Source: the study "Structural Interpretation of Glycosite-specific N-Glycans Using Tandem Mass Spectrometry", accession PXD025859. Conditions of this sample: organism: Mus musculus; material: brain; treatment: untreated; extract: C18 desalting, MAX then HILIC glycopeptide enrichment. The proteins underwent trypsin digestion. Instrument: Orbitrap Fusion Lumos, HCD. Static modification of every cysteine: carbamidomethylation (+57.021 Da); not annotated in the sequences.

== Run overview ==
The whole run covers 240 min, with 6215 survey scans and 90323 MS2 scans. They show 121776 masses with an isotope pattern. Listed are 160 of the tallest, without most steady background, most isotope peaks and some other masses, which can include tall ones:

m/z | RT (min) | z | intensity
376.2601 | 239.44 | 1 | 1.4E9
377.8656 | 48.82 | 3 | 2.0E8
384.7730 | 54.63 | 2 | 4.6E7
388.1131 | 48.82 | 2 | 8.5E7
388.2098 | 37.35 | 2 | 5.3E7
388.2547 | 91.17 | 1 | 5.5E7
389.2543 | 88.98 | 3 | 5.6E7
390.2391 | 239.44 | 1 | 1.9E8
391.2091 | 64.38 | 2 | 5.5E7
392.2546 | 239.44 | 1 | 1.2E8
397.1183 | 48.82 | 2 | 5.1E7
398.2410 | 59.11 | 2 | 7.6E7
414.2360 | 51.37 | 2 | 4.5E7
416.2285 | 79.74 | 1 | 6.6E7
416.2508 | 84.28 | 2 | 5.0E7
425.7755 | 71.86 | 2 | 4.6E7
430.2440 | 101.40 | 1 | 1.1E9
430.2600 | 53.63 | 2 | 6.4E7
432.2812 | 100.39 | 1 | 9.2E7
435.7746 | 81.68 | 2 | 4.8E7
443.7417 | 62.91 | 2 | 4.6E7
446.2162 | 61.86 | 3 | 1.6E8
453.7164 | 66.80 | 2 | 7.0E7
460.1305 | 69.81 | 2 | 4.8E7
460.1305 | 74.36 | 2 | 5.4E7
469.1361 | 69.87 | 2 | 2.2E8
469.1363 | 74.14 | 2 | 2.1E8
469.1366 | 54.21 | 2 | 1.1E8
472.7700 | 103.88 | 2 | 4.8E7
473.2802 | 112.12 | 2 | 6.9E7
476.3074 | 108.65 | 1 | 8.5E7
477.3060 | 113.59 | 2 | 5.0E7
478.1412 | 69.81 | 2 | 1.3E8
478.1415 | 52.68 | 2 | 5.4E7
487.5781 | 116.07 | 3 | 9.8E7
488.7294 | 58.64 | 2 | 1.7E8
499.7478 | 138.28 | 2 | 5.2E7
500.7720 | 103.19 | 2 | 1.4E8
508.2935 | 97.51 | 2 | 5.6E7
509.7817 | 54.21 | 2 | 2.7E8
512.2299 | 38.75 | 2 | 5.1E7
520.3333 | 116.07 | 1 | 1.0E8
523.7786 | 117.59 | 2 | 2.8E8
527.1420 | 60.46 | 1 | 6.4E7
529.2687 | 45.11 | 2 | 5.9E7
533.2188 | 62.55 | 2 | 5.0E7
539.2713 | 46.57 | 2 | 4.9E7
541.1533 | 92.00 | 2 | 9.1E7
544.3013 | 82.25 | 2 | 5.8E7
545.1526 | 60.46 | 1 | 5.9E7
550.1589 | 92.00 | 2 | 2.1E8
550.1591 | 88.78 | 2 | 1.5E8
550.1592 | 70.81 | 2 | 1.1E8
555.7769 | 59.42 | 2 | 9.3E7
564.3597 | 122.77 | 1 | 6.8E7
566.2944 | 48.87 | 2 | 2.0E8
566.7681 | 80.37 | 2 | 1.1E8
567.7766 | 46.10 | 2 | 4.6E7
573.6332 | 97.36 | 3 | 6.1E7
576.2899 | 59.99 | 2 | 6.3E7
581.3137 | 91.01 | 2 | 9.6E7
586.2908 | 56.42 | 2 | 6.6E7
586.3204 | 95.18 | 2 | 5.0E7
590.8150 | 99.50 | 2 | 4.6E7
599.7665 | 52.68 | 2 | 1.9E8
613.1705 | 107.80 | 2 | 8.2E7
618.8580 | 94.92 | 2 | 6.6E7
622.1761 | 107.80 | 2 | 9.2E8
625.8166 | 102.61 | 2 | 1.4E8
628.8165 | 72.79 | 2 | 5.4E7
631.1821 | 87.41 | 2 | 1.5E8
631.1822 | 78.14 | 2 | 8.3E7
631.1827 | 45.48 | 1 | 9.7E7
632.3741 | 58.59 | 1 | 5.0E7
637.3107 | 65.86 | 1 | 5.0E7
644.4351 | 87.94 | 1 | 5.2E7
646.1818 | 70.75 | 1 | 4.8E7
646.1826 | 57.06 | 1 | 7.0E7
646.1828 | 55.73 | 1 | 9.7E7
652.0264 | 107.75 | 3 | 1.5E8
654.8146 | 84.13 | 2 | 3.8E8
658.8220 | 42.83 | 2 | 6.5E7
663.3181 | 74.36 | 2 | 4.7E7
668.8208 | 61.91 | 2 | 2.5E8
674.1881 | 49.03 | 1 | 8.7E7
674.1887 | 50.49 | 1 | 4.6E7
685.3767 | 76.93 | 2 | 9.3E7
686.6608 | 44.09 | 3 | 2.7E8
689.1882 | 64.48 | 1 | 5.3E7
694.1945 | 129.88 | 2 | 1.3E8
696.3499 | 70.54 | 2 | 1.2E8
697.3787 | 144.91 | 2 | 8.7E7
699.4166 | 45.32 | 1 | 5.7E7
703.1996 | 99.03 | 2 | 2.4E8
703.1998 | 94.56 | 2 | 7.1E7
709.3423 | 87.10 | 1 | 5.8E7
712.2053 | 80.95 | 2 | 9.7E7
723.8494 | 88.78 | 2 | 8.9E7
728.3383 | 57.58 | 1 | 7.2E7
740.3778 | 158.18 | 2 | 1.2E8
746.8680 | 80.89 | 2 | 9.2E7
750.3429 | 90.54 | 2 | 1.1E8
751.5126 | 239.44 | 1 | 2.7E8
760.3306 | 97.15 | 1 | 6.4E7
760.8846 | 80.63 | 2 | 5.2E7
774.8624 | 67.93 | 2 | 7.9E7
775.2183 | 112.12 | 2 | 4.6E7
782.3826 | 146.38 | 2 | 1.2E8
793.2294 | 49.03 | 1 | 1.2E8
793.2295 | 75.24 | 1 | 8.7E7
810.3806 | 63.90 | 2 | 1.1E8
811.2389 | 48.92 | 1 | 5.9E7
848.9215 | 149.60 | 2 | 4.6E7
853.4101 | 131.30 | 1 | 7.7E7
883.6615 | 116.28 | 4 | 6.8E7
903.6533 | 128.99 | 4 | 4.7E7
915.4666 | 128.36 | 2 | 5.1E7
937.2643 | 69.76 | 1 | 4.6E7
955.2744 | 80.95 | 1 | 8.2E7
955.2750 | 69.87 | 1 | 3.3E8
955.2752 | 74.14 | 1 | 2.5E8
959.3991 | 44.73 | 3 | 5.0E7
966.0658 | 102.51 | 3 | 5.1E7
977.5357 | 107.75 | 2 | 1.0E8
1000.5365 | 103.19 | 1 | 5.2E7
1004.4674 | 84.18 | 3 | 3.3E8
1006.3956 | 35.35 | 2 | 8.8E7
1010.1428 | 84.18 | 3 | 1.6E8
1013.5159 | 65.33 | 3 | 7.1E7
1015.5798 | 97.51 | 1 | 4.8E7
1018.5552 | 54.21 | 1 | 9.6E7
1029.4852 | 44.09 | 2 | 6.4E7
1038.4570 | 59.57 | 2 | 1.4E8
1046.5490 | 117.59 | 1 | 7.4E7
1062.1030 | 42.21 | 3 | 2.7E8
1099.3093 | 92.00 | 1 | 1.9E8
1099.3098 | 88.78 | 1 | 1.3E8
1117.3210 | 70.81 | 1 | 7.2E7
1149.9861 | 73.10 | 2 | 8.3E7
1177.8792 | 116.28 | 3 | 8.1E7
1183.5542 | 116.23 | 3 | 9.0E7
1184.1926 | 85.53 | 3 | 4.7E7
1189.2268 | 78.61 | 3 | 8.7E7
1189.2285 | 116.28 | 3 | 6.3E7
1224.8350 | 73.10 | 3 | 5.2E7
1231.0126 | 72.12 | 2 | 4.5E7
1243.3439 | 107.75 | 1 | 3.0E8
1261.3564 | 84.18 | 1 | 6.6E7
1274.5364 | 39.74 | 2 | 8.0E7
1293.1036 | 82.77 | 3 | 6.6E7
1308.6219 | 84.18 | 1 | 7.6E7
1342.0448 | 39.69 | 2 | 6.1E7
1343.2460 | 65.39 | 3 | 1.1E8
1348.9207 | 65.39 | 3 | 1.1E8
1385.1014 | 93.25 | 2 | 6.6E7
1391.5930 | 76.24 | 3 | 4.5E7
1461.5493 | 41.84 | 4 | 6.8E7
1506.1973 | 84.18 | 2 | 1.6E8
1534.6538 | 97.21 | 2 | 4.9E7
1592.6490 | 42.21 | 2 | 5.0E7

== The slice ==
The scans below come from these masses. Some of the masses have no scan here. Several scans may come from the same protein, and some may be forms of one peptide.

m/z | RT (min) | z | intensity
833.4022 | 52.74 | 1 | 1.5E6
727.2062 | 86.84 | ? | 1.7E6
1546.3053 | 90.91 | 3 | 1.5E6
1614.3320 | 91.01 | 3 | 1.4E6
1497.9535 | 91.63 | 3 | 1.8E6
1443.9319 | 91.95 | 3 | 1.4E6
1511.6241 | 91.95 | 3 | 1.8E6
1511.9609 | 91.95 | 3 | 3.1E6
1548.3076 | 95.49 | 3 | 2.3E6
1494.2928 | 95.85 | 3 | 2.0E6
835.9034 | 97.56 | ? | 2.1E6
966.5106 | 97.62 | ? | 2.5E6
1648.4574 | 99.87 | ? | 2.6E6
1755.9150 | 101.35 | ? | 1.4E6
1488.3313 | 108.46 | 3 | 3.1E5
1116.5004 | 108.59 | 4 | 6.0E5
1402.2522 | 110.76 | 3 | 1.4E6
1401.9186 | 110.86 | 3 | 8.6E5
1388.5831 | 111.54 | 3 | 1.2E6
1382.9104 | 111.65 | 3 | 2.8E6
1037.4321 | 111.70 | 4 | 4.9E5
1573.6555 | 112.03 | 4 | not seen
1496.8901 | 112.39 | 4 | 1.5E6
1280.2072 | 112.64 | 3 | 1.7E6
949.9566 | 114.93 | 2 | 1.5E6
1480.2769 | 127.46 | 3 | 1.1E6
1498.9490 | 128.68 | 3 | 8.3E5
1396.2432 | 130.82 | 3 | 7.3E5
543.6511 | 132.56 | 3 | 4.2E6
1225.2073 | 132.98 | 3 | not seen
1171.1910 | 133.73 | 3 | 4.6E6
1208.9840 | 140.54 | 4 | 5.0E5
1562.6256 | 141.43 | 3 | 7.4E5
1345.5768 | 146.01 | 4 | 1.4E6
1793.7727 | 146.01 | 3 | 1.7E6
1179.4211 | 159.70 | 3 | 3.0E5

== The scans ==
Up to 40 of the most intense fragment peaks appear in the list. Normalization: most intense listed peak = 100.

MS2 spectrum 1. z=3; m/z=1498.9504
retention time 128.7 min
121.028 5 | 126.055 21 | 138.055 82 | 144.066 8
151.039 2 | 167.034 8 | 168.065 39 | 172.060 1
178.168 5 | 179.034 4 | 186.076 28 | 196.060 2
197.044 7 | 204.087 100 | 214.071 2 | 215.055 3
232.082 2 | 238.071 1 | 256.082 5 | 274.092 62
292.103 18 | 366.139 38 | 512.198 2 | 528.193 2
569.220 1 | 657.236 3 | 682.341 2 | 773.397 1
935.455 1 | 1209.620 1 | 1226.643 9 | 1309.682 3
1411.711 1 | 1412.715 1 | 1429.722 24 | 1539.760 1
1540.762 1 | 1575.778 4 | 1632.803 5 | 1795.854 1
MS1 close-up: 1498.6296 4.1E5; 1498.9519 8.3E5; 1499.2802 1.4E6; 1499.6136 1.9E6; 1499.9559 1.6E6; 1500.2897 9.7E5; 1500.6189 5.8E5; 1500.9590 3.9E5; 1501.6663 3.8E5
Possible peptides: no confident match

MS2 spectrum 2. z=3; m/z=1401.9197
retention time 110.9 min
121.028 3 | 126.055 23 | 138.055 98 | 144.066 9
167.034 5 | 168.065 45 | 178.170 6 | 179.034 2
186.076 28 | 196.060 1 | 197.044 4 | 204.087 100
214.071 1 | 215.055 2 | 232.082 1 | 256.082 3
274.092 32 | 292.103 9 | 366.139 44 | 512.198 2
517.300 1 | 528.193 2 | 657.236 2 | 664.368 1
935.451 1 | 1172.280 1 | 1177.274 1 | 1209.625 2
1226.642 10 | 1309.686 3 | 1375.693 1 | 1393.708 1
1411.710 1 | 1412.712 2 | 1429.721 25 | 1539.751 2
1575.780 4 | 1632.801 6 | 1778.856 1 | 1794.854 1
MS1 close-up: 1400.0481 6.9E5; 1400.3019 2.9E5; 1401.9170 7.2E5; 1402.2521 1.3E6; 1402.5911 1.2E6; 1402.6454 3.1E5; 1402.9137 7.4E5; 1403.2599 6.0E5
Possible peptides:
  FINSTFLEQK, glycosylated (about 2977 Da of glycan, composition uncertain) (0.90)
Source protein: Synaptic vesicle glycoprotein 2B (Sv2b, Q8BG39)
Explained peaks:
| m/z | ion |
|---|---|
| 138.055 | HexNAc fragment |
| 144.066 | HexNAc fragment |
| 168.065 | HexNAc-2H2O |
| 186.076 | HexNAc-H2O |
| 204.087 | HexNAc |
| 274.092 | NeuAc-H2O |
| 292.103 | NeuAc |
| 366.139 | HexHexNAc |
| 512.198 | HexHexNAcFuc |
| 517.300 | y4 |
| 528.193 | Hex2HexNAc |
| 657.236 | HexHexNAcNeuAc |
| 664.368 | y5 |
| 935.451 | b8-17 |
| 1226.642 | Y0 |
| 1429.721 | Y1 |
| 1575.780 | Y1+Fuc |
| 1632.801 | Y2 |
| 1778.856 | Y2+Fuc |
| 1794.854 | Y3 |

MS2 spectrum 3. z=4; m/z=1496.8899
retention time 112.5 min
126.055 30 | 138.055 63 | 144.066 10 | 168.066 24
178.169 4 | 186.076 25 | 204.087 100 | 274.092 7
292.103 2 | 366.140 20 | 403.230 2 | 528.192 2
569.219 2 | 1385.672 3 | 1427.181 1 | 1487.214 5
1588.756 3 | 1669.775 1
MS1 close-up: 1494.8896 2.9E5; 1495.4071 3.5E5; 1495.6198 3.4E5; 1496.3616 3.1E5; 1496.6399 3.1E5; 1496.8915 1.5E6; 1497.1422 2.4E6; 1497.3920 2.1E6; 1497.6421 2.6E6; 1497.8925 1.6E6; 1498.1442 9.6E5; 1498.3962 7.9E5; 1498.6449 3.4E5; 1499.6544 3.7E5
Possible peptides: none found

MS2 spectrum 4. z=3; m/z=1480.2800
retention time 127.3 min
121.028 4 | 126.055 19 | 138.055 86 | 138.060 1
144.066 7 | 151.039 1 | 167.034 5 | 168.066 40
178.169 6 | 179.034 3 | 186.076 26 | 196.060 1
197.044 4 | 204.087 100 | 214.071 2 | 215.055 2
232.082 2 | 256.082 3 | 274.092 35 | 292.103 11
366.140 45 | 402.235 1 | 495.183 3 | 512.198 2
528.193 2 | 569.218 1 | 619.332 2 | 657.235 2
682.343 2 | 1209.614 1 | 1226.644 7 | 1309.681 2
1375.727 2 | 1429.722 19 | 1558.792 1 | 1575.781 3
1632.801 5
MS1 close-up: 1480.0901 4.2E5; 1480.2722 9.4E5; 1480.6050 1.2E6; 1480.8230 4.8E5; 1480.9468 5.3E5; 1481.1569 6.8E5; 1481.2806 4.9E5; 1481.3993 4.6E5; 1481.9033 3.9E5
Possible peptides: none found

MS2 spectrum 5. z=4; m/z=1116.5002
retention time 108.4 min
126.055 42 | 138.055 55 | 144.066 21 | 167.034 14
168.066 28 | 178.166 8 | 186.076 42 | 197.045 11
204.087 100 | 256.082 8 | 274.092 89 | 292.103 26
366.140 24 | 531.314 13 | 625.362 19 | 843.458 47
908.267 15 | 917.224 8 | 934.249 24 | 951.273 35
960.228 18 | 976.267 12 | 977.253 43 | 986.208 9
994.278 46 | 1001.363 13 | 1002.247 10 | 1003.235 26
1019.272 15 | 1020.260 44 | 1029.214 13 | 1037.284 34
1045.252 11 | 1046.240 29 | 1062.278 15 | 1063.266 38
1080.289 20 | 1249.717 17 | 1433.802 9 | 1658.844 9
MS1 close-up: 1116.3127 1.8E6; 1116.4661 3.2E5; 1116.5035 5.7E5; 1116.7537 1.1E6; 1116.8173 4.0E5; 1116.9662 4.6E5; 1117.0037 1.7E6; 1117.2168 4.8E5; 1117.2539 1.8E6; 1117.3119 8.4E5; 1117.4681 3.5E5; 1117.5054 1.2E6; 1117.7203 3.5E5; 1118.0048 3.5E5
Possible peptides: unknown

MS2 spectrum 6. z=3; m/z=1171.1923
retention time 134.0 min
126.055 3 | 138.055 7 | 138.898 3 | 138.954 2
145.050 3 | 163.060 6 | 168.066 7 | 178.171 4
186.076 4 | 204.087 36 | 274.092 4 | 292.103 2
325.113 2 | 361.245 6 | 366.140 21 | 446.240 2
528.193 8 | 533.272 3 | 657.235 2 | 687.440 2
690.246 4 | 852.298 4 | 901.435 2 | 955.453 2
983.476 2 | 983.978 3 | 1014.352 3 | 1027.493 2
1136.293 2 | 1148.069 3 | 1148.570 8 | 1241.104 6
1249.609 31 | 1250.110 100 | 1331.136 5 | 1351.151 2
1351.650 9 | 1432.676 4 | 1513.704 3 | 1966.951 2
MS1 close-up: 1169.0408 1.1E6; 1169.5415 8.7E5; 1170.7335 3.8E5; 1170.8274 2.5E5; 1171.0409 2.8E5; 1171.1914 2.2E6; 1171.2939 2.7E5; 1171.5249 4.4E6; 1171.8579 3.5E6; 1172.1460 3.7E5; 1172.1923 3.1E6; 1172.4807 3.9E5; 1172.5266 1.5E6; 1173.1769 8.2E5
Possible peptides: no reliable match

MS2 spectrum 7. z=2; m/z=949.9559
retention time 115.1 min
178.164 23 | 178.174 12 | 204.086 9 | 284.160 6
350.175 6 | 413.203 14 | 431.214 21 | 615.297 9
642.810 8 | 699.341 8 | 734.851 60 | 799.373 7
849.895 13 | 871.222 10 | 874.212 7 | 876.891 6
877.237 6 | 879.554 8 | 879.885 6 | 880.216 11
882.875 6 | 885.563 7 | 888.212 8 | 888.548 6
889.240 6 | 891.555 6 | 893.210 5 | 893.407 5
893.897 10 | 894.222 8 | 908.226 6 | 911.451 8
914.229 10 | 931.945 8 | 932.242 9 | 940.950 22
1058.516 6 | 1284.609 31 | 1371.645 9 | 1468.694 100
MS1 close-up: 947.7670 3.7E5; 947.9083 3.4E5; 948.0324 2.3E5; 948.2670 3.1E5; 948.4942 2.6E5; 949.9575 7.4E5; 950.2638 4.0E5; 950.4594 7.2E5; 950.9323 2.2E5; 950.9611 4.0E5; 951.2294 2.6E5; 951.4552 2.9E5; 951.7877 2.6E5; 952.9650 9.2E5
Possible peptides:
  LSTEPSPEFSNYSEIAK (0.99)
Source protein: Reticulon-4 (Rtn4, Q99P72)
Explained peaks:
| m/z | ion |
|---|---|
| 284.160 | b3-18 |
| 413.203 | b4-18 |
| 431.214 | b4 |
| 615.297 | b6 |
| 642.810 | y11^2 |
| 734.851 | y13^2 |
| 799.373 | y14^2 |
| 849.895 | y15^2 |
| 893.407 | y16^2 |
| 911.451 | y8 |
| 940.950 | parent-18^2 |
| 1058.516 | y9 |
| 1284.609 | y11 |
| 1371.645 | y12 |
| 1468.694 | y13 |

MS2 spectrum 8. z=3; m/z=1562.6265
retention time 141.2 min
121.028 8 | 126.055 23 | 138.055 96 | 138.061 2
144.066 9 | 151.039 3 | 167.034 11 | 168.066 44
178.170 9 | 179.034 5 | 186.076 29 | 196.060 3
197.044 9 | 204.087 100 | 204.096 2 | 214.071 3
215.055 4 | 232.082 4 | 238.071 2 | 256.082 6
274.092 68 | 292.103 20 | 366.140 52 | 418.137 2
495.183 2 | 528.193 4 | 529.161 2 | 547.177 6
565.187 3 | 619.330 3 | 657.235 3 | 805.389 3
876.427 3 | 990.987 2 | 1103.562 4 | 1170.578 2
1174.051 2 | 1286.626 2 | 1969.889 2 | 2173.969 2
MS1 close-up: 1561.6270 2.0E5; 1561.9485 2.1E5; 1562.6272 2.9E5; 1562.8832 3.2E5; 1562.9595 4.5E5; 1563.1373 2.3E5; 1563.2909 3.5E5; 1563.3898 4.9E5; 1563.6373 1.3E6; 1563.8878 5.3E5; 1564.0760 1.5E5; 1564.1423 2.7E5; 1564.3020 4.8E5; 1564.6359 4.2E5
Possible peptides: unassigned

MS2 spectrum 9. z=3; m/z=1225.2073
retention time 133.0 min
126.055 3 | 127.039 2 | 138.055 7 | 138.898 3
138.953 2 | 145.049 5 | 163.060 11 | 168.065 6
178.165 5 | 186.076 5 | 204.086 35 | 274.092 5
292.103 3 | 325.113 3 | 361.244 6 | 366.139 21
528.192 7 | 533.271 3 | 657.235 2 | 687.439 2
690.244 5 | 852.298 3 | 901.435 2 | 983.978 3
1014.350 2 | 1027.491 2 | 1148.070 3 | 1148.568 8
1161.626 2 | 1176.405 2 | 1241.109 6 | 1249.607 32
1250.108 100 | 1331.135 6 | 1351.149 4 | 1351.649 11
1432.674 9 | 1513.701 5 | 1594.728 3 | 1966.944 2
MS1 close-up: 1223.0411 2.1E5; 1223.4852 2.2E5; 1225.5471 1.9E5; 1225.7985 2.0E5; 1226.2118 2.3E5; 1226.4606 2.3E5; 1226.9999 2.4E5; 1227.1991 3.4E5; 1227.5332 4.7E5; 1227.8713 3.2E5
Possible peptides: no reliable match

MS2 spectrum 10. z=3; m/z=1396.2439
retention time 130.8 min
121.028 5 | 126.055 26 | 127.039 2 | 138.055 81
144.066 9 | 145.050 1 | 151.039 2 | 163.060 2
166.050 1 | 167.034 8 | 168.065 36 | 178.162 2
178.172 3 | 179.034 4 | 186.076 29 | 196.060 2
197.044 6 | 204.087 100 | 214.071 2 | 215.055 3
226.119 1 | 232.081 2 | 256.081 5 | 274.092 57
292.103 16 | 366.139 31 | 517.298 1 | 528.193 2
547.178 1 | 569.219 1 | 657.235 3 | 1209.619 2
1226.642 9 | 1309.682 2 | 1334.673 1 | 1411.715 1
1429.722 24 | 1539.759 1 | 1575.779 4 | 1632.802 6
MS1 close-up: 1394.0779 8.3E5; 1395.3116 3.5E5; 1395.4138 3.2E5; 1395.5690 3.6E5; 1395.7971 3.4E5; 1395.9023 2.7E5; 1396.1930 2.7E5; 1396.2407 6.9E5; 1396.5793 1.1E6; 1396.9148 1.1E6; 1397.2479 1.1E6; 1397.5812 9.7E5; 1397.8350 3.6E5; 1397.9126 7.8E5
Possible peptides: no peptide assigned

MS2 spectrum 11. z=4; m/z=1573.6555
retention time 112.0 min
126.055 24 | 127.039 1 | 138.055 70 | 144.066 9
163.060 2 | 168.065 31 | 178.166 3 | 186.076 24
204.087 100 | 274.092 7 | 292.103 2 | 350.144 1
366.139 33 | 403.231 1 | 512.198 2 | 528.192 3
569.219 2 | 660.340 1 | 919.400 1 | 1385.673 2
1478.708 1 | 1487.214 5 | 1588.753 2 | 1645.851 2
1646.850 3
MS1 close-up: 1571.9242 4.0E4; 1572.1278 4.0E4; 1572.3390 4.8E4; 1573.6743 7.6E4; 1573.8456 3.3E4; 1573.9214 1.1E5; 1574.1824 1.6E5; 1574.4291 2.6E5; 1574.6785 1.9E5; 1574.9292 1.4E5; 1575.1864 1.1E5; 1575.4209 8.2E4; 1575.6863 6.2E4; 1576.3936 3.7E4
Possible peptides: unassigned

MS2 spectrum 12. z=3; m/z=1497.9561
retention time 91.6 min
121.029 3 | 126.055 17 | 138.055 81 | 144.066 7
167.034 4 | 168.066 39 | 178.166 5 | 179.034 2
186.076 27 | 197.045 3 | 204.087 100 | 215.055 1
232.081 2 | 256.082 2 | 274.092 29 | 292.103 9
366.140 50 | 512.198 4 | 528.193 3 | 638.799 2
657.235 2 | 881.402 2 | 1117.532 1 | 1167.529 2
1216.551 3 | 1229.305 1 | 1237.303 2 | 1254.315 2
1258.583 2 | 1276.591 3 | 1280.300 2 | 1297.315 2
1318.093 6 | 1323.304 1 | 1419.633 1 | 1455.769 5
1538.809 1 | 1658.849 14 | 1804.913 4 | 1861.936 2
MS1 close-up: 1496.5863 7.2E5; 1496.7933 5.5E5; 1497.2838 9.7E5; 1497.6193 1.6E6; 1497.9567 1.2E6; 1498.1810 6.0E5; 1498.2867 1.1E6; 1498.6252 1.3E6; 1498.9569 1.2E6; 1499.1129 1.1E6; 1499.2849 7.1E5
Possible peptides: unassigned

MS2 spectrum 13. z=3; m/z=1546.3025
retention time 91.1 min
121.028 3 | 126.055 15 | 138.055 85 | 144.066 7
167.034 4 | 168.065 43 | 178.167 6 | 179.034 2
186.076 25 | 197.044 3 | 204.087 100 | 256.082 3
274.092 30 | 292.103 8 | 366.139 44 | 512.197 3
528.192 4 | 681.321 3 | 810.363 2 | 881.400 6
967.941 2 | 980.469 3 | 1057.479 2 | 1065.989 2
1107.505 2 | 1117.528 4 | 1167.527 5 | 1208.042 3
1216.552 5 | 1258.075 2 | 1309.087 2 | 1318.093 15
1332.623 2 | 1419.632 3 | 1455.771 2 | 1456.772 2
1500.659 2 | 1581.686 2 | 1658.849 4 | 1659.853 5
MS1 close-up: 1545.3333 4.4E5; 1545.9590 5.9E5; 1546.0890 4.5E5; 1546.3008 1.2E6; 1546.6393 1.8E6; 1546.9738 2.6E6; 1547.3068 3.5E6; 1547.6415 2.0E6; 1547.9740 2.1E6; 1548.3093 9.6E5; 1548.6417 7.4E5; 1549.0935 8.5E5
Possible peptides:
  SDVPNTSPNSTSQHVAEFETER with an N-glycan of about 2205 Da, composition not settled (0.90)
Source protein: Receptor-type tyrosine-protein phosphatase zeta (Ptprz1, B9EKR1)
Explained peaks:
| m/z | ion |
|---|---|
| 138.055 | HexNAc fragment |
| 144.066 | HexNAc fragment |
| 168.065 | HexNAc-2H2O |
| 186.076 | HexNAc-H2O |
| 204.087 | HexNAc |
| 274.092 | NeuAc-H2O |
| 292.103 | NeuAc |
| 366.139 | HexHexNAc |
| 528.192 | Hex2HexNAc |
| 681.321 | y5 |
| 810.363 | y6 |
| 881.400 | y7 |
| 980.469 | y8 |
| 1057.479 | y19-17^2 |
| 1065.989 | y19^2 |
| 1117.528 | y9 |
| 1216.552 | Y0^2 |
| 1318.093 | Y1^2 |
| 1332.623 | y11 |
| 1419.632 | Y2^2 |
| 1500.659 | Y3^2 |
| 1581.686 | Y4^2 |

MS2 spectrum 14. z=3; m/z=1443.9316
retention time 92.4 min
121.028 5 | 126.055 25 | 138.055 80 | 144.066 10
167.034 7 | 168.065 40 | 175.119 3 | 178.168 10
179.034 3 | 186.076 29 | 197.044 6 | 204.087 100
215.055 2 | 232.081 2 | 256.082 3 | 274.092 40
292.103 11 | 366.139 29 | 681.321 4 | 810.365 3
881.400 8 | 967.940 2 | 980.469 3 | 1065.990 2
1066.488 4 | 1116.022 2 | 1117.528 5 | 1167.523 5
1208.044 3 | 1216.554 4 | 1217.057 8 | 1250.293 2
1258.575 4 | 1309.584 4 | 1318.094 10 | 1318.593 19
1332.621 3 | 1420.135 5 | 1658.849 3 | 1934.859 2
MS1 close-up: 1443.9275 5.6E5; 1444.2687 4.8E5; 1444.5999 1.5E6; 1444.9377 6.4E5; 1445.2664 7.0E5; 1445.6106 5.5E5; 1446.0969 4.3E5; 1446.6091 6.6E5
Possible peptides:
  SDVPNTSPNSTSQHVAEFETER, glycosylated (about 1898 Da of glycan, composition uncertain) (0.90)
Source protein: Receptor-type tyrosine-protein phosphatase zeta (Ptprz1, B9EKR1)
Explained peaks:
| m/z | ion |
|---|---|
| 138.055 | HexNAc fragment |
| 144.066 | HexNAc fragment |
| 168.065 | HexNAc-2H2O |
| 175.119 | y1 |
| 186.076 | HexNAc-H2O |
| 204.087 | HexNAc |
| 274.092 | NeuAc-H2O |
| 292.103 | NeuAc |
| 366.139 | HexHexNAc |
| 681.321 | y5 |
| 810.365 | y6 |
| 881.400 | y7 |
| 980.469 | y8 |
| 1065.990 | y19^2 |
| 1066.488 | y19^2 M+1 |
| 1117.528 | y9 |
| 1216.554 | Y0^2 |
| 1217.057 | Y0^2 M+1 |
| 1318.094 | Y1^2 |
| 1318.593 | Y1^2 M+1 |
| 1332.621 | y11 |

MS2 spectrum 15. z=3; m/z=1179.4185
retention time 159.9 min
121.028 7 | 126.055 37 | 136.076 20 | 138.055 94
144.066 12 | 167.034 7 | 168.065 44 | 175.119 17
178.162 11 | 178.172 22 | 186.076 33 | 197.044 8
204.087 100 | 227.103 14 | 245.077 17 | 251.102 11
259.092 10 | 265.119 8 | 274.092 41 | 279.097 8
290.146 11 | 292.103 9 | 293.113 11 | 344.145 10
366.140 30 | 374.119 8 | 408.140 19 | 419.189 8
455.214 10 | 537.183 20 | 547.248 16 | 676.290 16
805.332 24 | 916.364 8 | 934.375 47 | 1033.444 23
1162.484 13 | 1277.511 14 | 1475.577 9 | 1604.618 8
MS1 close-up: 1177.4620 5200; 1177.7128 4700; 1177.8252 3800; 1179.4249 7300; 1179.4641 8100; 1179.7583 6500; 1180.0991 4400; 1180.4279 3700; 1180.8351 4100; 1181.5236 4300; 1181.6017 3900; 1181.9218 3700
Possible peptides:
  YEDEVFGDS[+79.9663]EPELDEES[+79.9663]EDEVEEEQEDR (0.85)
  something else (0.15)
Source protein: Ras GTPase-activating protein-binding protein 2 (G3bp2, P97379)
Explained peaks:
| m/z | ion |
|---|---|
| 136.076 | imm(Y) |
| 175.119 | y1 |
| 265.119 | a2 |
| 290.146 | y2 |
| 293.113 | b2 |
| 344.145 | internal-DEV |
| 374.119 | internal-EDE |
| 408.140 | b3 |
| 419.189 | y3 |
| 455.214 | internal-PELD |
| 537.183 | b4 |
| 547.248 | y4 |
| 676.290 | y5 |
| 805.332 | y6 |
| 916.364 | y7-18 |
| 934.375 | y7 |
| 1033.444 | y8 |
| 1162.484 | y9 |
| 1277.511 | y10 |
| 1475.577 | y12-98 |
| 1604.618 | y13-98 |

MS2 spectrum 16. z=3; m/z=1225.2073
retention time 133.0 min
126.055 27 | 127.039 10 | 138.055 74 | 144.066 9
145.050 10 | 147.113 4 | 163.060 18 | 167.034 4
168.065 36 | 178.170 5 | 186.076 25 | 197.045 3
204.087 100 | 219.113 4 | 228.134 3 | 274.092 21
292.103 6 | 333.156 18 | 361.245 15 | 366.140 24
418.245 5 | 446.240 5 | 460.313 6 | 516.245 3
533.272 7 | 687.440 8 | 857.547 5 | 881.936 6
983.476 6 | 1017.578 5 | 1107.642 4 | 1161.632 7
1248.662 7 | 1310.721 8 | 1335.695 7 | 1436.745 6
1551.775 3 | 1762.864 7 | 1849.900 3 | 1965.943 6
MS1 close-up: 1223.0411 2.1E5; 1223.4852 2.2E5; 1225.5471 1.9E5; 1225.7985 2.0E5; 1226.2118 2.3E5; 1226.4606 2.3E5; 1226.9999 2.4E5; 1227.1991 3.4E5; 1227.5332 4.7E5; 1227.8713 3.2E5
Possible peptides: none found

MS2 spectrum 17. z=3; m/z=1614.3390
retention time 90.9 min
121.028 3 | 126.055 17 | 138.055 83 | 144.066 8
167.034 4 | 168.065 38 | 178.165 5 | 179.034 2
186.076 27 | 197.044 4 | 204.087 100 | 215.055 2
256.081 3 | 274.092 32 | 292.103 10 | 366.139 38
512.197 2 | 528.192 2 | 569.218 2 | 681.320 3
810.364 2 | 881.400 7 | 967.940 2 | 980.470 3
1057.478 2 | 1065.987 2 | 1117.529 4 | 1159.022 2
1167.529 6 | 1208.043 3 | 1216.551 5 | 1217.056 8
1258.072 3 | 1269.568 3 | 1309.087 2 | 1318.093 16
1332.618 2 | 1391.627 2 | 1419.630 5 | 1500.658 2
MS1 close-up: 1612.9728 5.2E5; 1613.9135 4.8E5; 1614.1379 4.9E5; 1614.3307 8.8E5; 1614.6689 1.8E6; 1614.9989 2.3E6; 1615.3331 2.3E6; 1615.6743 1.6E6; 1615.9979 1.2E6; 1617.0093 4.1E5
Possible peptides:
  SDVPNTSPNSTSQHVAEFETER with an N-glycan of about 2409 Da, composition not settled (0.90)
Source protein: Receptor-type tyrosine-protein phosphatase zeta (Ptprz1, B9EKR1)
Explained peaks:
| m/z | ion |
|---|---|
| 138.055 | HexNAc fragment |
| 144.066 | HexNAc fragment |
| 168.065 | HexNAc-2H2O |
| 186.076 | HexNAc-H2O |
| 204.087 | HexNAc |
| 274.092 | NeuAc-H2O |
| 292.103 | NeuAc |
| 366.139 | HexHexNAc |
| 512.197 | HexHexNAcFuc |
| 528.192 | Hex2HexNAc |
| 681.320 | y5 |
| 810.364 | y6 |
| 881.400 | y7 |
| 980.470 | y8 |
| 1057.478 | y19-17^2 |
| 1065.987 | y19^2 |
| 1117.529 | y9 |
| 1216.551 | Y0^2 |
| 1217.056 | Y0^2 M+1 |
| 1318.093 | Y1^2 |
| 1332.618 | y11 |
| 1419.630 | Y2^2 |
| 1500.658 | Y3^2 |

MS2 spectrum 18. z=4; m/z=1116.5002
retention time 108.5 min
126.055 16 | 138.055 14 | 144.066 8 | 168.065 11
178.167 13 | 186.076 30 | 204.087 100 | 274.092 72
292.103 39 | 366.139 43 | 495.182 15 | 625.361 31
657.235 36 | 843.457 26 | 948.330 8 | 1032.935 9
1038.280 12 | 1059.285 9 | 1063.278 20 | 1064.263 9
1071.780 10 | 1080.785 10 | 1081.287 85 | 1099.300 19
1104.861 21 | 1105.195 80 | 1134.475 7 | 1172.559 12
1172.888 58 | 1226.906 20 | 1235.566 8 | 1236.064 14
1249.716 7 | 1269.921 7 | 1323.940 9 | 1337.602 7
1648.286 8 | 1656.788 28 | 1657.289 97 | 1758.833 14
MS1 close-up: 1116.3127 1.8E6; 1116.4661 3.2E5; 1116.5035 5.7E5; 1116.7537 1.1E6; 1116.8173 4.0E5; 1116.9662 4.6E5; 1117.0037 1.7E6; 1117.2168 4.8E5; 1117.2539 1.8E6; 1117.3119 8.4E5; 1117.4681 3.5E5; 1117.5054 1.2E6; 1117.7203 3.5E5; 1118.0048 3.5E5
Possible peptides: no peptide assigned

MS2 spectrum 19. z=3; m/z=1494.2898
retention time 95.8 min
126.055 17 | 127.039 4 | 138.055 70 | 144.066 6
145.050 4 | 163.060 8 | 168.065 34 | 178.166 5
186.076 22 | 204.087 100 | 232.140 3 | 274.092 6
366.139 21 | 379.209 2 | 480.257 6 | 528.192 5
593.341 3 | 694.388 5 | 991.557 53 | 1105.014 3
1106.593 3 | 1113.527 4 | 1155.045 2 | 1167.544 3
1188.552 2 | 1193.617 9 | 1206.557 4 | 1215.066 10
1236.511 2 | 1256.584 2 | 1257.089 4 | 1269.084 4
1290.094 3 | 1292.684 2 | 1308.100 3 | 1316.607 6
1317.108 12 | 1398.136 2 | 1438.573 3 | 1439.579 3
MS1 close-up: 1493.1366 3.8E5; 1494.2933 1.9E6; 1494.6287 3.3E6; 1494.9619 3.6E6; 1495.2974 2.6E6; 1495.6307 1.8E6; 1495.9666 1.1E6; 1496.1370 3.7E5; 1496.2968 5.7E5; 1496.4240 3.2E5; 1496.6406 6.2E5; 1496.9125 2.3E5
Possible peptides: unidentified

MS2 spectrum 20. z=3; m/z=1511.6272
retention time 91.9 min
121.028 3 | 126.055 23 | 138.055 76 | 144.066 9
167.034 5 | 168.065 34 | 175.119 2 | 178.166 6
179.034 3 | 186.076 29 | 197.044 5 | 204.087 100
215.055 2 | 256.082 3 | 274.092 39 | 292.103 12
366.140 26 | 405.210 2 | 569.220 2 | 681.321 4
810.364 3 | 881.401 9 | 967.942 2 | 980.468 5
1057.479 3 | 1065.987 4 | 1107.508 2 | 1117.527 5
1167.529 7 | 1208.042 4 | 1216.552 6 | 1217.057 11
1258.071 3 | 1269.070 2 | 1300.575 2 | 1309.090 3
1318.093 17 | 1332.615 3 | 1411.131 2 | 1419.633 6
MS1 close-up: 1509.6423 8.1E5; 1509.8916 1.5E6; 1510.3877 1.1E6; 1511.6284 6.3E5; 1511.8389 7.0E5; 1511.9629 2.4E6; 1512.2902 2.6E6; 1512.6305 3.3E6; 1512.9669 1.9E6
Possible peptides:
  SDVPNTSPNSTSQHVAEFETER, glycosylated (about 2101 Da of glycan, composition uncertain) (0.90)
Source protein: Receptor-type tyrosine-protein phosphatase zeta (Ptprz1, B9EKR1)
Explained peaks:
| m/z | ion |
|---|---|
| 138.055 | HexNAc fragment |
| 144.066 | HexNAc fragment |
| 168.065 | HexNAc-2H2O |
| 175.119 | y1 |
| 186.076 | HexNAc-H2O |
| 204.087 | HexNAc |
| 274.092 | NeuAc-H2O |
| 292.103 | NeuAc |
| 366.140 | HexHexNAc |
| 405.210 | y3 |
| 681.321 | y5 |
| 810.364 | y6 |
| 881.401 | y7 |
| 980.468 | y8 |
| 1057.479 | y19-17^2 |
| 1065.987 | y19^2 |
| 1117.527 | y9 |
| 1216.552 | Y0^2 |
| 1217.057 | Y0^2 M+1 |
| 1318.093 | Y1^2 |
| 1332.615 | y11 |
| 1419.633 | Y2^2 |

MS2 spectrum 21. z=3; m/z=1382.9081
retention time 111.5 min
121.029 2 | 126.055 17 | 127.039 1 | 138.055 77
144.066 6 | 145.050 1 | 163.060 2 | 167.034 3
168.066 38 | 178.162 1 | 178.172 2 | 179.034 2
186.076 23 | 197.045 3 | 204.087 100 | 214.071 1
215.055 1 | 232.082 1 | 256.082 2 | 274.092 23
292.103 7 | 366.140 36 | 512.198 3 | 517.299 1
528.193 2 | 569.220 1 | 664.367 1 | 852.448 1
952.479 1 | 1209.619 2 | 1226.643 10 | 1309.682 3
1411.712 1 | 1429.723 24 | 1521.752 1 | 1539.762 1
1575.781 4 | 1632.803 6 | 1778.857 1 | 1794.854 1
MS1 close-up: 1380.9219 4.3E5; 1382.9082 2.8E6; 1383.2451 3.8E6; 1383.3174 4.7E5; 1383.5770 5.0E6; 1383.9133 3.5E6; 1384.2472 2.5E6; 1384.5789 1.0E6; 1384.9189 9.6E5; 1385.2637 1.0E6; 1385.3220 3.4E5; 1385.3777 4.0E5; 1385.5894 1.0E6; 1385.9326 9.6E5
Possible peptides:
  FIN[+2919.0419]STFLEQK at M+1 (0.90)
Source protein: Synaptic vesicle glycoprotein 2B (Sv2b, Q8BG39)
Explained peaks:
| m/z | ion |
|---|---|
| 138.055 | HexNAc fragment |
| 144.066 | HexNAc fragment |
| 168.066 | HexNAc-2H2O |
| 186.076 | HexNAc-H2O |
| 204.087 | HexNAc |
| 274.092 | NeuAc-H2O |
| 292.103 | NeuAc |
| 366.140 | HexHexNAc |
| 512.198 | HexHexNAcFuc |
| 517.299 | y4 |
| 528.193 | Hex2HexNAc |
| 664.367 | y5 |
| 852.448 | y7 |
| 952.479 | b8 |
| 1226.643 | Y0 |
| 1429.723 | Y1 |
| 1575.781 | Y1+Fuc |
| 1632.803 | Y2 |
| 1778.857 | Y2+Fuc |
| 1794.854 | Y3 |

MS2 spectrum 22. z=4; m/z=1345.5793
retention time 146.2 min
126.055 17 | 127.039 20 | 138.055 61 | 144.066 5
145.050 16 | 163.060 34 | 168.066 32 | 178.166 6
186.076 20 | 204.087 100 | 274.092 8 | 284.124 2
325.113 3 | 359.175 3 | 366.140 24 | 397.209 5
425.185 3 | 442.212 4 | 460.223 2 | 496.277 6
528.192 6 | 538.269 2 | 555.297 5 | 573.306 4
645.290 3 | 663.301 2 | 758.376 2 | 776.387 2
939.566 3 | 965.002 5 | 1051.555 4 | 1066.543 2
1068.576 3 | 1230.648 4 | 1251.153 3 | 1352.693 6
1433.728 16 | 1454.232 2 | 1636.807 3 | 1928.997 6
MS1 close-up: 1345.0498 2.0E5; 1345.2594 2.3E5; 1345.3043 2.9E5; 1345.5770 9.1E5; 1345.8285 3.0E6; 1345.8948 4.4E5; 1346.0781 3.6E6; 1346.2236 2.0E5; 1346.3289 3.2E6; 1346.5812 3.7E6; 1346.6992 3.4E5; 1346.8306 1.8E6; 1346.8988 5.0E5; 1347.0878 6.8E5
Possible peptides:
  LNMTLPDALVPTFSISNHSLK, glycosylated (about 3081 Da of glycan, composition uncertain) (0.90)
Source protein: Lysosome-associated membrane glycoprotein 1 (Lamp1, P11438)
Explained peaks:
| m/z | ion |
|---|---|
| 138.055 | HexNAc fragment |
| 144.066 | HexNAc fragment |
| 168.066 | HexNAc-2H2O |
| 186.076 | HexNAc-H2O |
| 204.087 | HexNAc |
| 274.092 | NeuAc-H2O |
| 284.124 | internal-PDA |
| 359.175 | b3 |
| 366.140 | HexHexNAc |
| 397.209 | internal-LPDA |
| 442.212 | b4-18 |
| 460.223 | b4 |
| 496.277 | internal-PDALV |
| 528.192 | Hex2HexNAc |
| 555.297 | b5-18 |
| 573.306 | b5 |
| 1051.555 | b10-17 |
| 1068.576 | b10 |
| 1230.648 | y11 |
| 1251.153 | Y1^2 |
| 1352.693 | Y2^2 |
| 1433.728 | Y3^2 |

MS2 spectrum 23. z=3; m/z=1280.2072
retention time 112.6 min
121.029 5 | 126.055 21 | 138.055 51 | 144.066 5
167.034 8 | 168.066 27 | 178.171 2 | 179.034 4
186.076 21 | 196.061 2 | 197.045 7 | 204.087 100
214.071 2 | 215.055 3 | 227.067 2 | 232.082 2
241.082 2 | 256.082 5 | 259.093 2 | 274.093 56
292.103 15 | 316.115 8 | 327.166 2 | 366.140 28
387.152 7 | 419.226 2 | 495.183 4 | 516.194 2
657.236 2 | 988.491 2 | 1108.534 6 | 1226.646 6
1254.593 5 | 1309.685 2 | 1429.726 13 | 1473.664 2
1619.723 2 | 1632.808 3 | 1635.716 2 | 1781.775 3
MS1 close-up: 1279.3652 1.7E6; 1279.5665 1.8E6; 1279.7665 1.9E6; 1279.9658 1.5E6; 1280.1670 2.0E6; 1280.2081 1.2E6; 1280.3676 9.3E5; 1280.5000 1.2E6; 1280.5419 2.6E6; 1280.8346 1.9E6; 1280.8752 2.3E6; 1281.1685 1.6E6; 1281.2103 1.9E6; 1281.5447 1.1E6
Possible peptides: none found

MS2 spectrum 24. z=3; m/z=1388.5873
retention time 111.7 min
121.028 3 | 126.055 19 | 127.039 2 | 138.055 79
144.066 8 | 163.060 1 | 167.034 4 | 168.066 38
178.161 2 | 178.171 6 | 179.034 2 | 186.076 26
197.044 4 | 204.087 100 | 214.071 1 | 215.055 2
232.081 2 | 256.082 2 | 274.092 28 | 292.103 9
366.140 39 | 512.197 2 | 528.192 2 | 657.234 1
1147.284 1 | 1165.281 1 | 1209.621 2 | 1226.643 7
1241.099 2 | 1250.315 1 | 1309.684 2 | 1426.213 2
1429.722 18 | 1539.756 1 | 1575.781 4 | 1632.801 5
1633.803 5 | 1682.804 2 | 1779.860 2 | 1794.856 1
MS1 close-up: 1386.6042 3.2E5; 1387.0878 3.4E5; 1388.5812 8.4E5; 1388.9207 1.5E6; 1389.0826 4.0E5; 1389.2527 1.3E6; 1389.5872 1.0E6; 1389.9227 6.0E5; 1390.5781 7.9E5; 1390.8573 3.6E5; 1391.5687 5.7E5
Possible peptides: no reliable match

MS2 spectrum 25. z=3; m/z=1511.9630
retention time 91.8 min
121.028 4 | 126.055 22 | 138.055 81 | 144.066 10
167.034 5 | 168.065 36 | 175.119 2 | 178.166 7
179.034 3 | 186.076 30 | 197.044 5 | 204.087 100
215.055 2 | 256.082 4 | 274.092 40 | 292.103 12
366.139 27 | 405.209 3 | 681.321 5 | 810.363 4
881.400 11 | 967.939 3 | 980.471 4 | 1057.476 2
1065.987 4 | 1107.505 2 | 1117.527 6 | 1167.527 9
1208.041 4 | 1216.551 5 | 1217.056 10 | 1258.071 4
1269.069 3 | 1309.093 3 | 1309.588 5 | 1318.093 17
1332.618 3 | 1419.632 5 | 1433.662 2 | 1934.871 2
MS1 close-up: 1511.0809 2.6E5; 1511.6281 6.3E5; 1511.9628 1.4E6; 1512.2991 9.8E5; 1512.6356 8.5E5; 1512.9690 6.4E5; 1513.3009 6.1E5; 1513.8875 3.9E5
Possible peptides:
  SDVPNTSPNSTSQHVAEFETER, glycosylated (about 2102 Da of glycan, composition uncertain) (0.90)
Source protein: Receptor-type tyrosine-protein phosphatase zeta (Ptprz1, B9EKR1)
Explained peaks:
| m/z | ion |
|---|---|
| 138.055 | HexNAc fragment |
| 144.066 | HexNAc fragment |
| 168.065 | HexNAc-2H2O |
| 175.119 | y1 |
| 186.076 | HexNAc-H2O |
| 204.087 | HexNAc |
| 366.139 | HexHexNAc |
| 405.209 | y3 |
| 681.321 | y5 |
| 810.363 | y6 |
| 881.400 | y7 |
| 980.471 | y8 |
| 1057.476 | y19-17^2 |
| 1065.987 | y19^2 |
| 1117.527 | y9 |
| 1216.551 | Y0^2 |
| 1217.056 | Y0^2 M+1 |
| 1318.093 | Y1^2 |
| 1332.618 | y11 |
| 1419.632 | Y2^2 |
| 1433.662 | y12 |

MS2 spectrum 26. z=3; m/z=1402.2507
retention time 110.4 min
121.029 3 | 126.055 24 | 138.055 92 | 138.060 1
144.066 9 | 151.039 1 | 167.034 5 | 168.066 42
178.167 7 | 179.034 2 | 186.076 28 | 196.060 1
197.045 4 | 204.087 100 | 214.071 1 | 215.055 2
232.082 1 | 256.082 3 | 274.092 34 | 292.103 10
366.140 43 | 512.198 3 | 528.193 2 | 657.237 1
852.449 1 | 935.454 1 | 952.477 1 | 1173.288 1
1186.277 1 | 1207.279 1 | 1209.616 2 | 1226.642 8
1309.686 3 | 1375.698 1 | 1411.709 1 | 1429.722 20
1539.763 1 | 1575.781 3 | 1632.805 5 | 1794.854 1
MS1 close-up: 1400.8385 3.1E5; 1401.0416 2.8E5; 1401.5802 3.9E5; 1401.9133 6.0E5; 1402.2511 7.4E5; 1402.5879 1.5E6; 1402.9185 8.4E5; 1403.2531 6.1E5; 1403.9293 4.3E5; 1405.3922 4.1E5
Possible peptides:
  FINSTFLEQK carrying about 2977 Da of N-glycan of unsettled composition, taking the precursor as the M+1 isotope peak (0.90)
Source protein: Synaptic vesicle glycoprotein 2B (Sv2b, Q8BG39)
Explained peaks:
| m/z | ion |
|---|---|
| 138.055 | HexNAc fragment |
| 144.066 | HexNAc fragment |
| 168.066 | HexNAc-2H2O |
| 186.076 | HexNAc-H2O |
| 204.087 | HexNAc |
| 274.092 | NeuAc-H2O |
| 292.103 | NeuAc |
| 366.140 | HexHexNAc |
| 512.198 | HexHexNAcFuc |
| 528.193 | Hex2HexNAc |
| 657.237 | HexHexNAcNeuAc |
| 852.449 | y7 |
| 935.454 | b8-17 |
| 952.477 | b8 |
| 1226.642 | Y0 |
| 1429.722 | Y1 |
| 1575.781 | Y1+Fuc |
| 1632.805 | Y2 |
| 1794.854 | Y3 |

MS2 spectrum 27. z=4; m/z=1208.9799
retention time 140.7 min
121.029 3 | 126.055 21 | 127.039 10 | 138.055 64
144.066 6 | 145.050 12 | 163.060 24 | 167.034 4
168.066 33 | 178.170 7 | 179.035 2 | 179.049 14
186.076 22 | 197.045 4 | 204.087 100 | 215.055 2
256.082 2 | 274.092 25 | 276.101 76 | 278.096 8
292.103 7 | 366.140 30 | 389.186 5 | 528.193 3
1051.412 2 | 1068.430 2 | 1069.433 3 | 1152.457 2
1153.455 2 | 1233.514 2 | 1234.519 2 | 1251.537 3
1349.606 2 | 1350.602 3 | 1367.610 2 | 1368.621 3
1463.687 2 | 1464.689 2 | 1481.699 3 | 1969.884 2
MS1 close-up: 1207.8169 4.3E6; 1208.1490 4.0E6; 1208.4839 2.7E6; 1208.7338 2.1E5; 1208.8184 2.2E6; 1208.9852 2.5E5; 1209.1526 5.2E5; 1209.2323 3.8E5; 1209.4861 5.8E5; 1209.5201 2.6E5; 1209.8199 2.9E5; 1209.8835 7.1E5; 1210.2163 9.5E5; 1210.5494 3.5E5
Possible peptides: unassigned

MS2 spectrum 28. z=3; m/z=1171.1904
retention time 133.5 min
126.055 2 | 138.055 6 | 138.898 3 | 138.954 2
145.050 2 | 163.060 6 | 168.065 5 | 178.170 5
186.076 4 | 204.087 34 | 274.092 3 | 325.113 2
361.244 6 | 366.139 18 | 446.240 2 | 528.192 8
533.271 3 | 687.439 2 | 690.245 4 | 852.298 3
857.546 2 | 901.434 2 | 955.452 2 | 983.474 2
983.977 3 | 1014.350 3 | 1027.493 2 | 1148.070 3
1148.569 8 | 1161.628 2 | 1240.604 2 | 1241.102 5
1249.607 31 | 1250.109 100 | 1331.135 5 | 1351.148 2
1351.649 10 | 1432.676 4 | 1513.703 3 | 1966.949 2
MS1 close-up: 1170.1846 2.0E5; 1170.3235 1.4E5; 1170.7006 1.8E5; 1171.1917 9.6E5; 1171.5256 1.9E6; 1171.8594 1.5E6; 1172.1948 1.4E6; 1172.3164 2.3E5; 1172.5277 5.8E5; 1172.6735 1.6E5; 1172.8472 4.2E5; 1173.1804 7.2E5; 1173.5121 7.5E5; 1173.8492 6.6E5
Possible peptides:
  AFNISPNDTSSGSCGINLVTLK with an N-glycan of about 1216 Da, composition not settled (0.90)
Source protein: Lysosome-associated membrane glycoprotein 1 (Lamp1, P11438)
Explained peaks:
| m/z | ion |
|---|---|
| 138.055 | HexNAc fragment |
| 168.065 | HexNAc-2H2O |
| 186.076 | HexNAc-H2O |
| 204.087 | HexNAc |
| 361.244 | y3 |
| 366.139 | HexHexNAc |
| 446.240 | b4 |
| 528.192 | Hex2HexNAc |
| 533.271 | b5 |
| 687.439 | y6 |
| 857.546 | y8 |
| 1148.070 | Y0^2 |
| 1161.628 | y11 |
| 1249.607 | Y1^2 |
| 1351.148 | Y2^2 |

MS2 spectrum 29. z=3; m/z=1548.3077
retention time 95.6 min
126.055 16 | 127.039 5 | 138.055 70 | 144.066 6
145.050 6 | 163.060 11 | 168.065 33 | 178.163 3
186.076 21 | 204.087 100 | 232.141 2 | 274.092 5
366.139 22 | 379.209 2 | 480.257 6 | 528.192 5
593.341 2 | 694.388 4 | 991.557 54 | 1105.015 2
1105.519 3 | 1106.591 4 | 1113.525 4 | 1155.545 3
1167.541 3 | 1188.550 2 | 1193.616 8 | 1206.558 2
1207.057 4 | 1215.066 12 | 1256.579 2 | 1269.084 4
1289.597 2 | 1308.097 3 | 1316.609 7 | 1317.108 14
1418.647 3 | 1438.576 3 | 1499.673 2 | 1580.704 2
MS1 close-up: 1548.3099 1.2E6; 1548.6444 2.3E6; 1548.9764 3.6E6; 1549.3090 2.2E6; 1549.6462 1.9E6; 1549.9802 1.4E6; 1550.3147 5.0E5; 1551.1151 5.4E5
Possible peptides: unassigned

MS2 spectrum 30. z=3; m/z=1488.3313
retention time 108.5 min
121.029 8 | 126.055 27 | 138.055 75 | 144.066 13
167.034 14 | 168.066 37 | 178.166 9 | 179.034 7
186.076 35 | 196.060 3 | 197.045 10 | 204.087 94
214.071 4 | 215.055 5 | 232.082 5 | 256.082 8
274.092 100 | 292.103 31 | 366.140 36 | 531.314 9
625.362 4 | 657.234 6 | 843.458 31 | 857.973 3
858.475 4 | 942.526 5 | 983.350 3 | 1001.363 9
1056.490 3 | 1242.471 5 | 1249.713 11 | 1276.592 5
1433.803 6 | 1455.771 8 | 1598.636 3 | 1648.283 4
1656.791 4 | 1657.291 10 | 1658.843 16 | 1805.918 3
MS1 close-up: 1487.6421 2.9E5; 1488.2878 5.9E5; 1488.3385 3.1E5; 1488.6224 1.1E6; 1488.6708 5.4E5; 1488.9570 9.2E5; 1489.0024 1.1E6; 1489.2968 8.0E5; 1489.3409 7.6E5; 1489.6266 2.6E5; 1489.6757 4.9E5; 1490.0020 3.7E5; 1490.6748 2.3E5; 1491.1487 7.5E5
Possible peptides: not identified

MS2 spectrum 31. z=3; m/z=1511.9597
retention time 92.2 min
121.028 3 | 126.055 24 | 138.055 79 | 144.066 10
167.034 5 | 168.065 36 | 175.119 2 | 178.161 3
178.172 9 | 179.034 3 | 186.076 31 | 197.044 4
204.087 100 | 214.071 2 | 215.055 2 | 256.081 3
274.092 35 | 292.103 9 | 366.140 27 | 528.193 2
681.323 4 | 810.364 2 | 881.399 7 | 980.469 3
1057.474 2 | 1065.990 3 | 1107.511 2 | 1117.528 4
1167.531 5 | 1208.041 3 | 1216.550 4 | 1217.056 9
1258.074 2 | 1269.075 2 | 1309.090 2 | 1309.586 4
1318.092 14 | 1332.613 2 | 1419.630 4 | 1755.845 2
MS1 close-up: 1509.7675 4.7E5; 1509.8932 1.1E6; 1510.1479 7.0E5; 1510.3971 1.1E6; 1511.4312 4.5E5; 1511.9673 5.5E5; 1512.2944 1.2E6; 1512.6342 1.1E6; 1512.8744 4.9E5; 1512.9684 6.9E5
Possible peptides:
  SDVPNTSPNSTSQHVAEFETER, glycosylated (about 2102 Da of glycan, composition uncertain) (0.90)
Source protein: Receptor-type tyrosine-protein phosphatase zeta (Ptprz1, B9EKR1)
Explained peaks:
| m/z | ion |
|---|---|
| 138.055 | HexNAc fragment |
| 144.066 | HexNAc fragment |
| 168.065 | HexNAc-2H2O |
| 175.119 | y1 |
| 186.076 | HexNAc-H2O |
| 204.087 | HexNAc |
| 366.140 | HexHexNAc |
| 528.193 | Hex2HexNAc |
| 681.323 | y5 |
| 810.364 | y6 |
| 881.399 | y7 |
| 980.469 | y8 |
| 1057.474 | y19-17^2 |
| 1065.990 | y19^2 |
| 1117.528 | y9 |
| 1216.550 | Y0^2 |
| 1217.056 | Y0^2 M+1 |
| 1318.092 | Y1^2 |
| 1332.613 | y11 |
| 1419.630 | Y2^2 |

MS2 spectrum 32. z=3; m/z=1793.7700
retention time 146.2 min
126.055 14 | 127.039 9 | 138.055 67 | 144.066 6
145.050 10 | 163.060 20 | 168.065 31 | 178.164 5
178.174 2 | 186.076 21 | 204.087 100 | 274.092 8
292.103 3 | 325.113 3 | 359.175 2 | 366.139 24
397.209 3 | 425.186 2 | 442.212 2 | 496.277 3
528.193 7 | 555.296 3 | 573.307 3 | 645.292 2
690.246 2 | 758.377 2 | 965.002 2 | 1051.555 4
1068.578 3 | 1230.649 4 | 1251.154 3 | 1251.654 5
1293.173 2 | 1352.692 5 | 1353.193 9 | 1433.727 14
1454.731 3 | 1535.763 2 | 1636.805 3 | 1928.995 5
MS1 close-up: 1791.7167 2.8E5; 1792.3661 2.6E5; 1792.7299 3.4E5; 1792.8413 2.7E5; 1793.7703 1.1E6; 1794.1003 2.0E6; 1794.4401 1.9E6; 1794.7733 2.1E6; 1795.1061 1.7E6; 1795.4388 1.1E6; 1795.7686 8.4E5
Possible peptides: unidentified

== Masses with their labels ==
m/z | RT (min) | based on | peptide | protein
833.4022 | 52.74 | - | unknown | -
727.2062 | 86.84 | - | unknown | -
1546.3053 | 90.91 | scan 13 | SDVPNTSPNSTSQHVAEFETER plus an N-glycan near 2205 Da; its composition is open | Ptprz1
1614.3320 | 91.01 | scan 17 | SDVPNTSPNSTSQHVAEFETER with an N-glycan of about 2409 Da, composition not settled | Ptprz1
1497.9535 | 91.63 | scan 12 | unknown | -
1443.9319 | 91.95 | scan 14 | SDVPNTSPNSTSQHVAEFETER plus an N-glycan near 1898 Da; its composition is open | Ptprz1
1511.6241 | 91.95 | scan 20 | SDVPNTSPNSTSQHVAEFETER, glycosylated (about 2101 Da of glycan, composition uncertain) | Ptprz1
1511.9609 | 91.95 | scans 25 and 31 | SDVPNTSPNSTSQHVAEFETER plus an N-glycan near 2102 Da; its composition is open | Ptprz1
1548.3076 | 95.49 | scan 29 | unknown | -
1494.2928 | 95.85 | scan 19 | unknown | -
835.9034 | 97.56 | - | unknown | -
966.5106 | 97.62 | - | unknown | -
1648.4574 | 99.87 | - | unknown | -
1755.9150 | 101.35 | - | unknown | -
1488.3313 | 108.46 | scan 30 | unknown | -
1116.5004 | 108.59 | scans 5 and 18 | unknown | -
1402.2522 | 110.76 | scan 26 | FINSTFLEQK with an N-glycan of about 2977 Da, composition not settled, taking the precursor as the M+1 isotope peak | Sv2b
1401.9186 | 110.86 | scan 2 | FINSTFLEQK with an N-glycan of about 2977 Da, composition not settled | Sv2b
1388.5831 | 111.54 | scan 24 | unknown | -
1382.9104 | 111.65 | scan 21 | FIN[+2919.0419]STFLEQK at M+1 | Sv2b
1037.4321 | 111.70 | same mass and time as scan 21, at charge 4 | FIN[+2919.0419]STFLEQK at M+1 | Sv2b
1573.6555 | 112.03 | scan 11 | unknown | -
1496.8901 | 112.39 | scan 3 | unknown | -
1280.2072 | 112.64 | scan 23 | unknown | -
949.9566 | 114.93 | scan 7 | LSTEPSPEFSNYSEIAK | Rtn4
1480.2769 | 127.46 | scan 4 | unknown | -
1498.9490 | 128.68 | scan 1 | unknown | -
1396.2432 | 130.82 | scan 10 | unknown | -
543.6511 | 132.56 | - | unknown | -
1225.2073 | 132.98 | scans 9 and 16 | unknown | -
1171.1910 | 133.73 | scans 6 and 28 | AFNISPNDTSSGSCGINLVTLK with an N-glycan of about 1216 Da, composition not settled | Lamp1
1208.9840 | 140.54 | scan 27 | unknown | -
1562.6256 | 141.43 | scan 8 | unknown | -
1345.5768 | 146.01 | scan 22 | LNMTLPDALVPTFSISNHSLK, glycosylated (about 3081 Da of glycan, composition uncertain) | Lamp1
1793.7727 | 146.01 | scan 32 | unknown | -
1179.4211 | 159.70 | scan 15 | YEDEVFGDS[+79.9663]EPELDEES[+79.9663]EDEVEEEQEDR | G3bp2

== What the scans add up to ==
- Scans 22 and 28: 2 peptides of Lysosome-associated membrane glycoprotein 1 (Lamp1, P11438). These scans cover residues 246-267 and 295-315 of its 406 residues.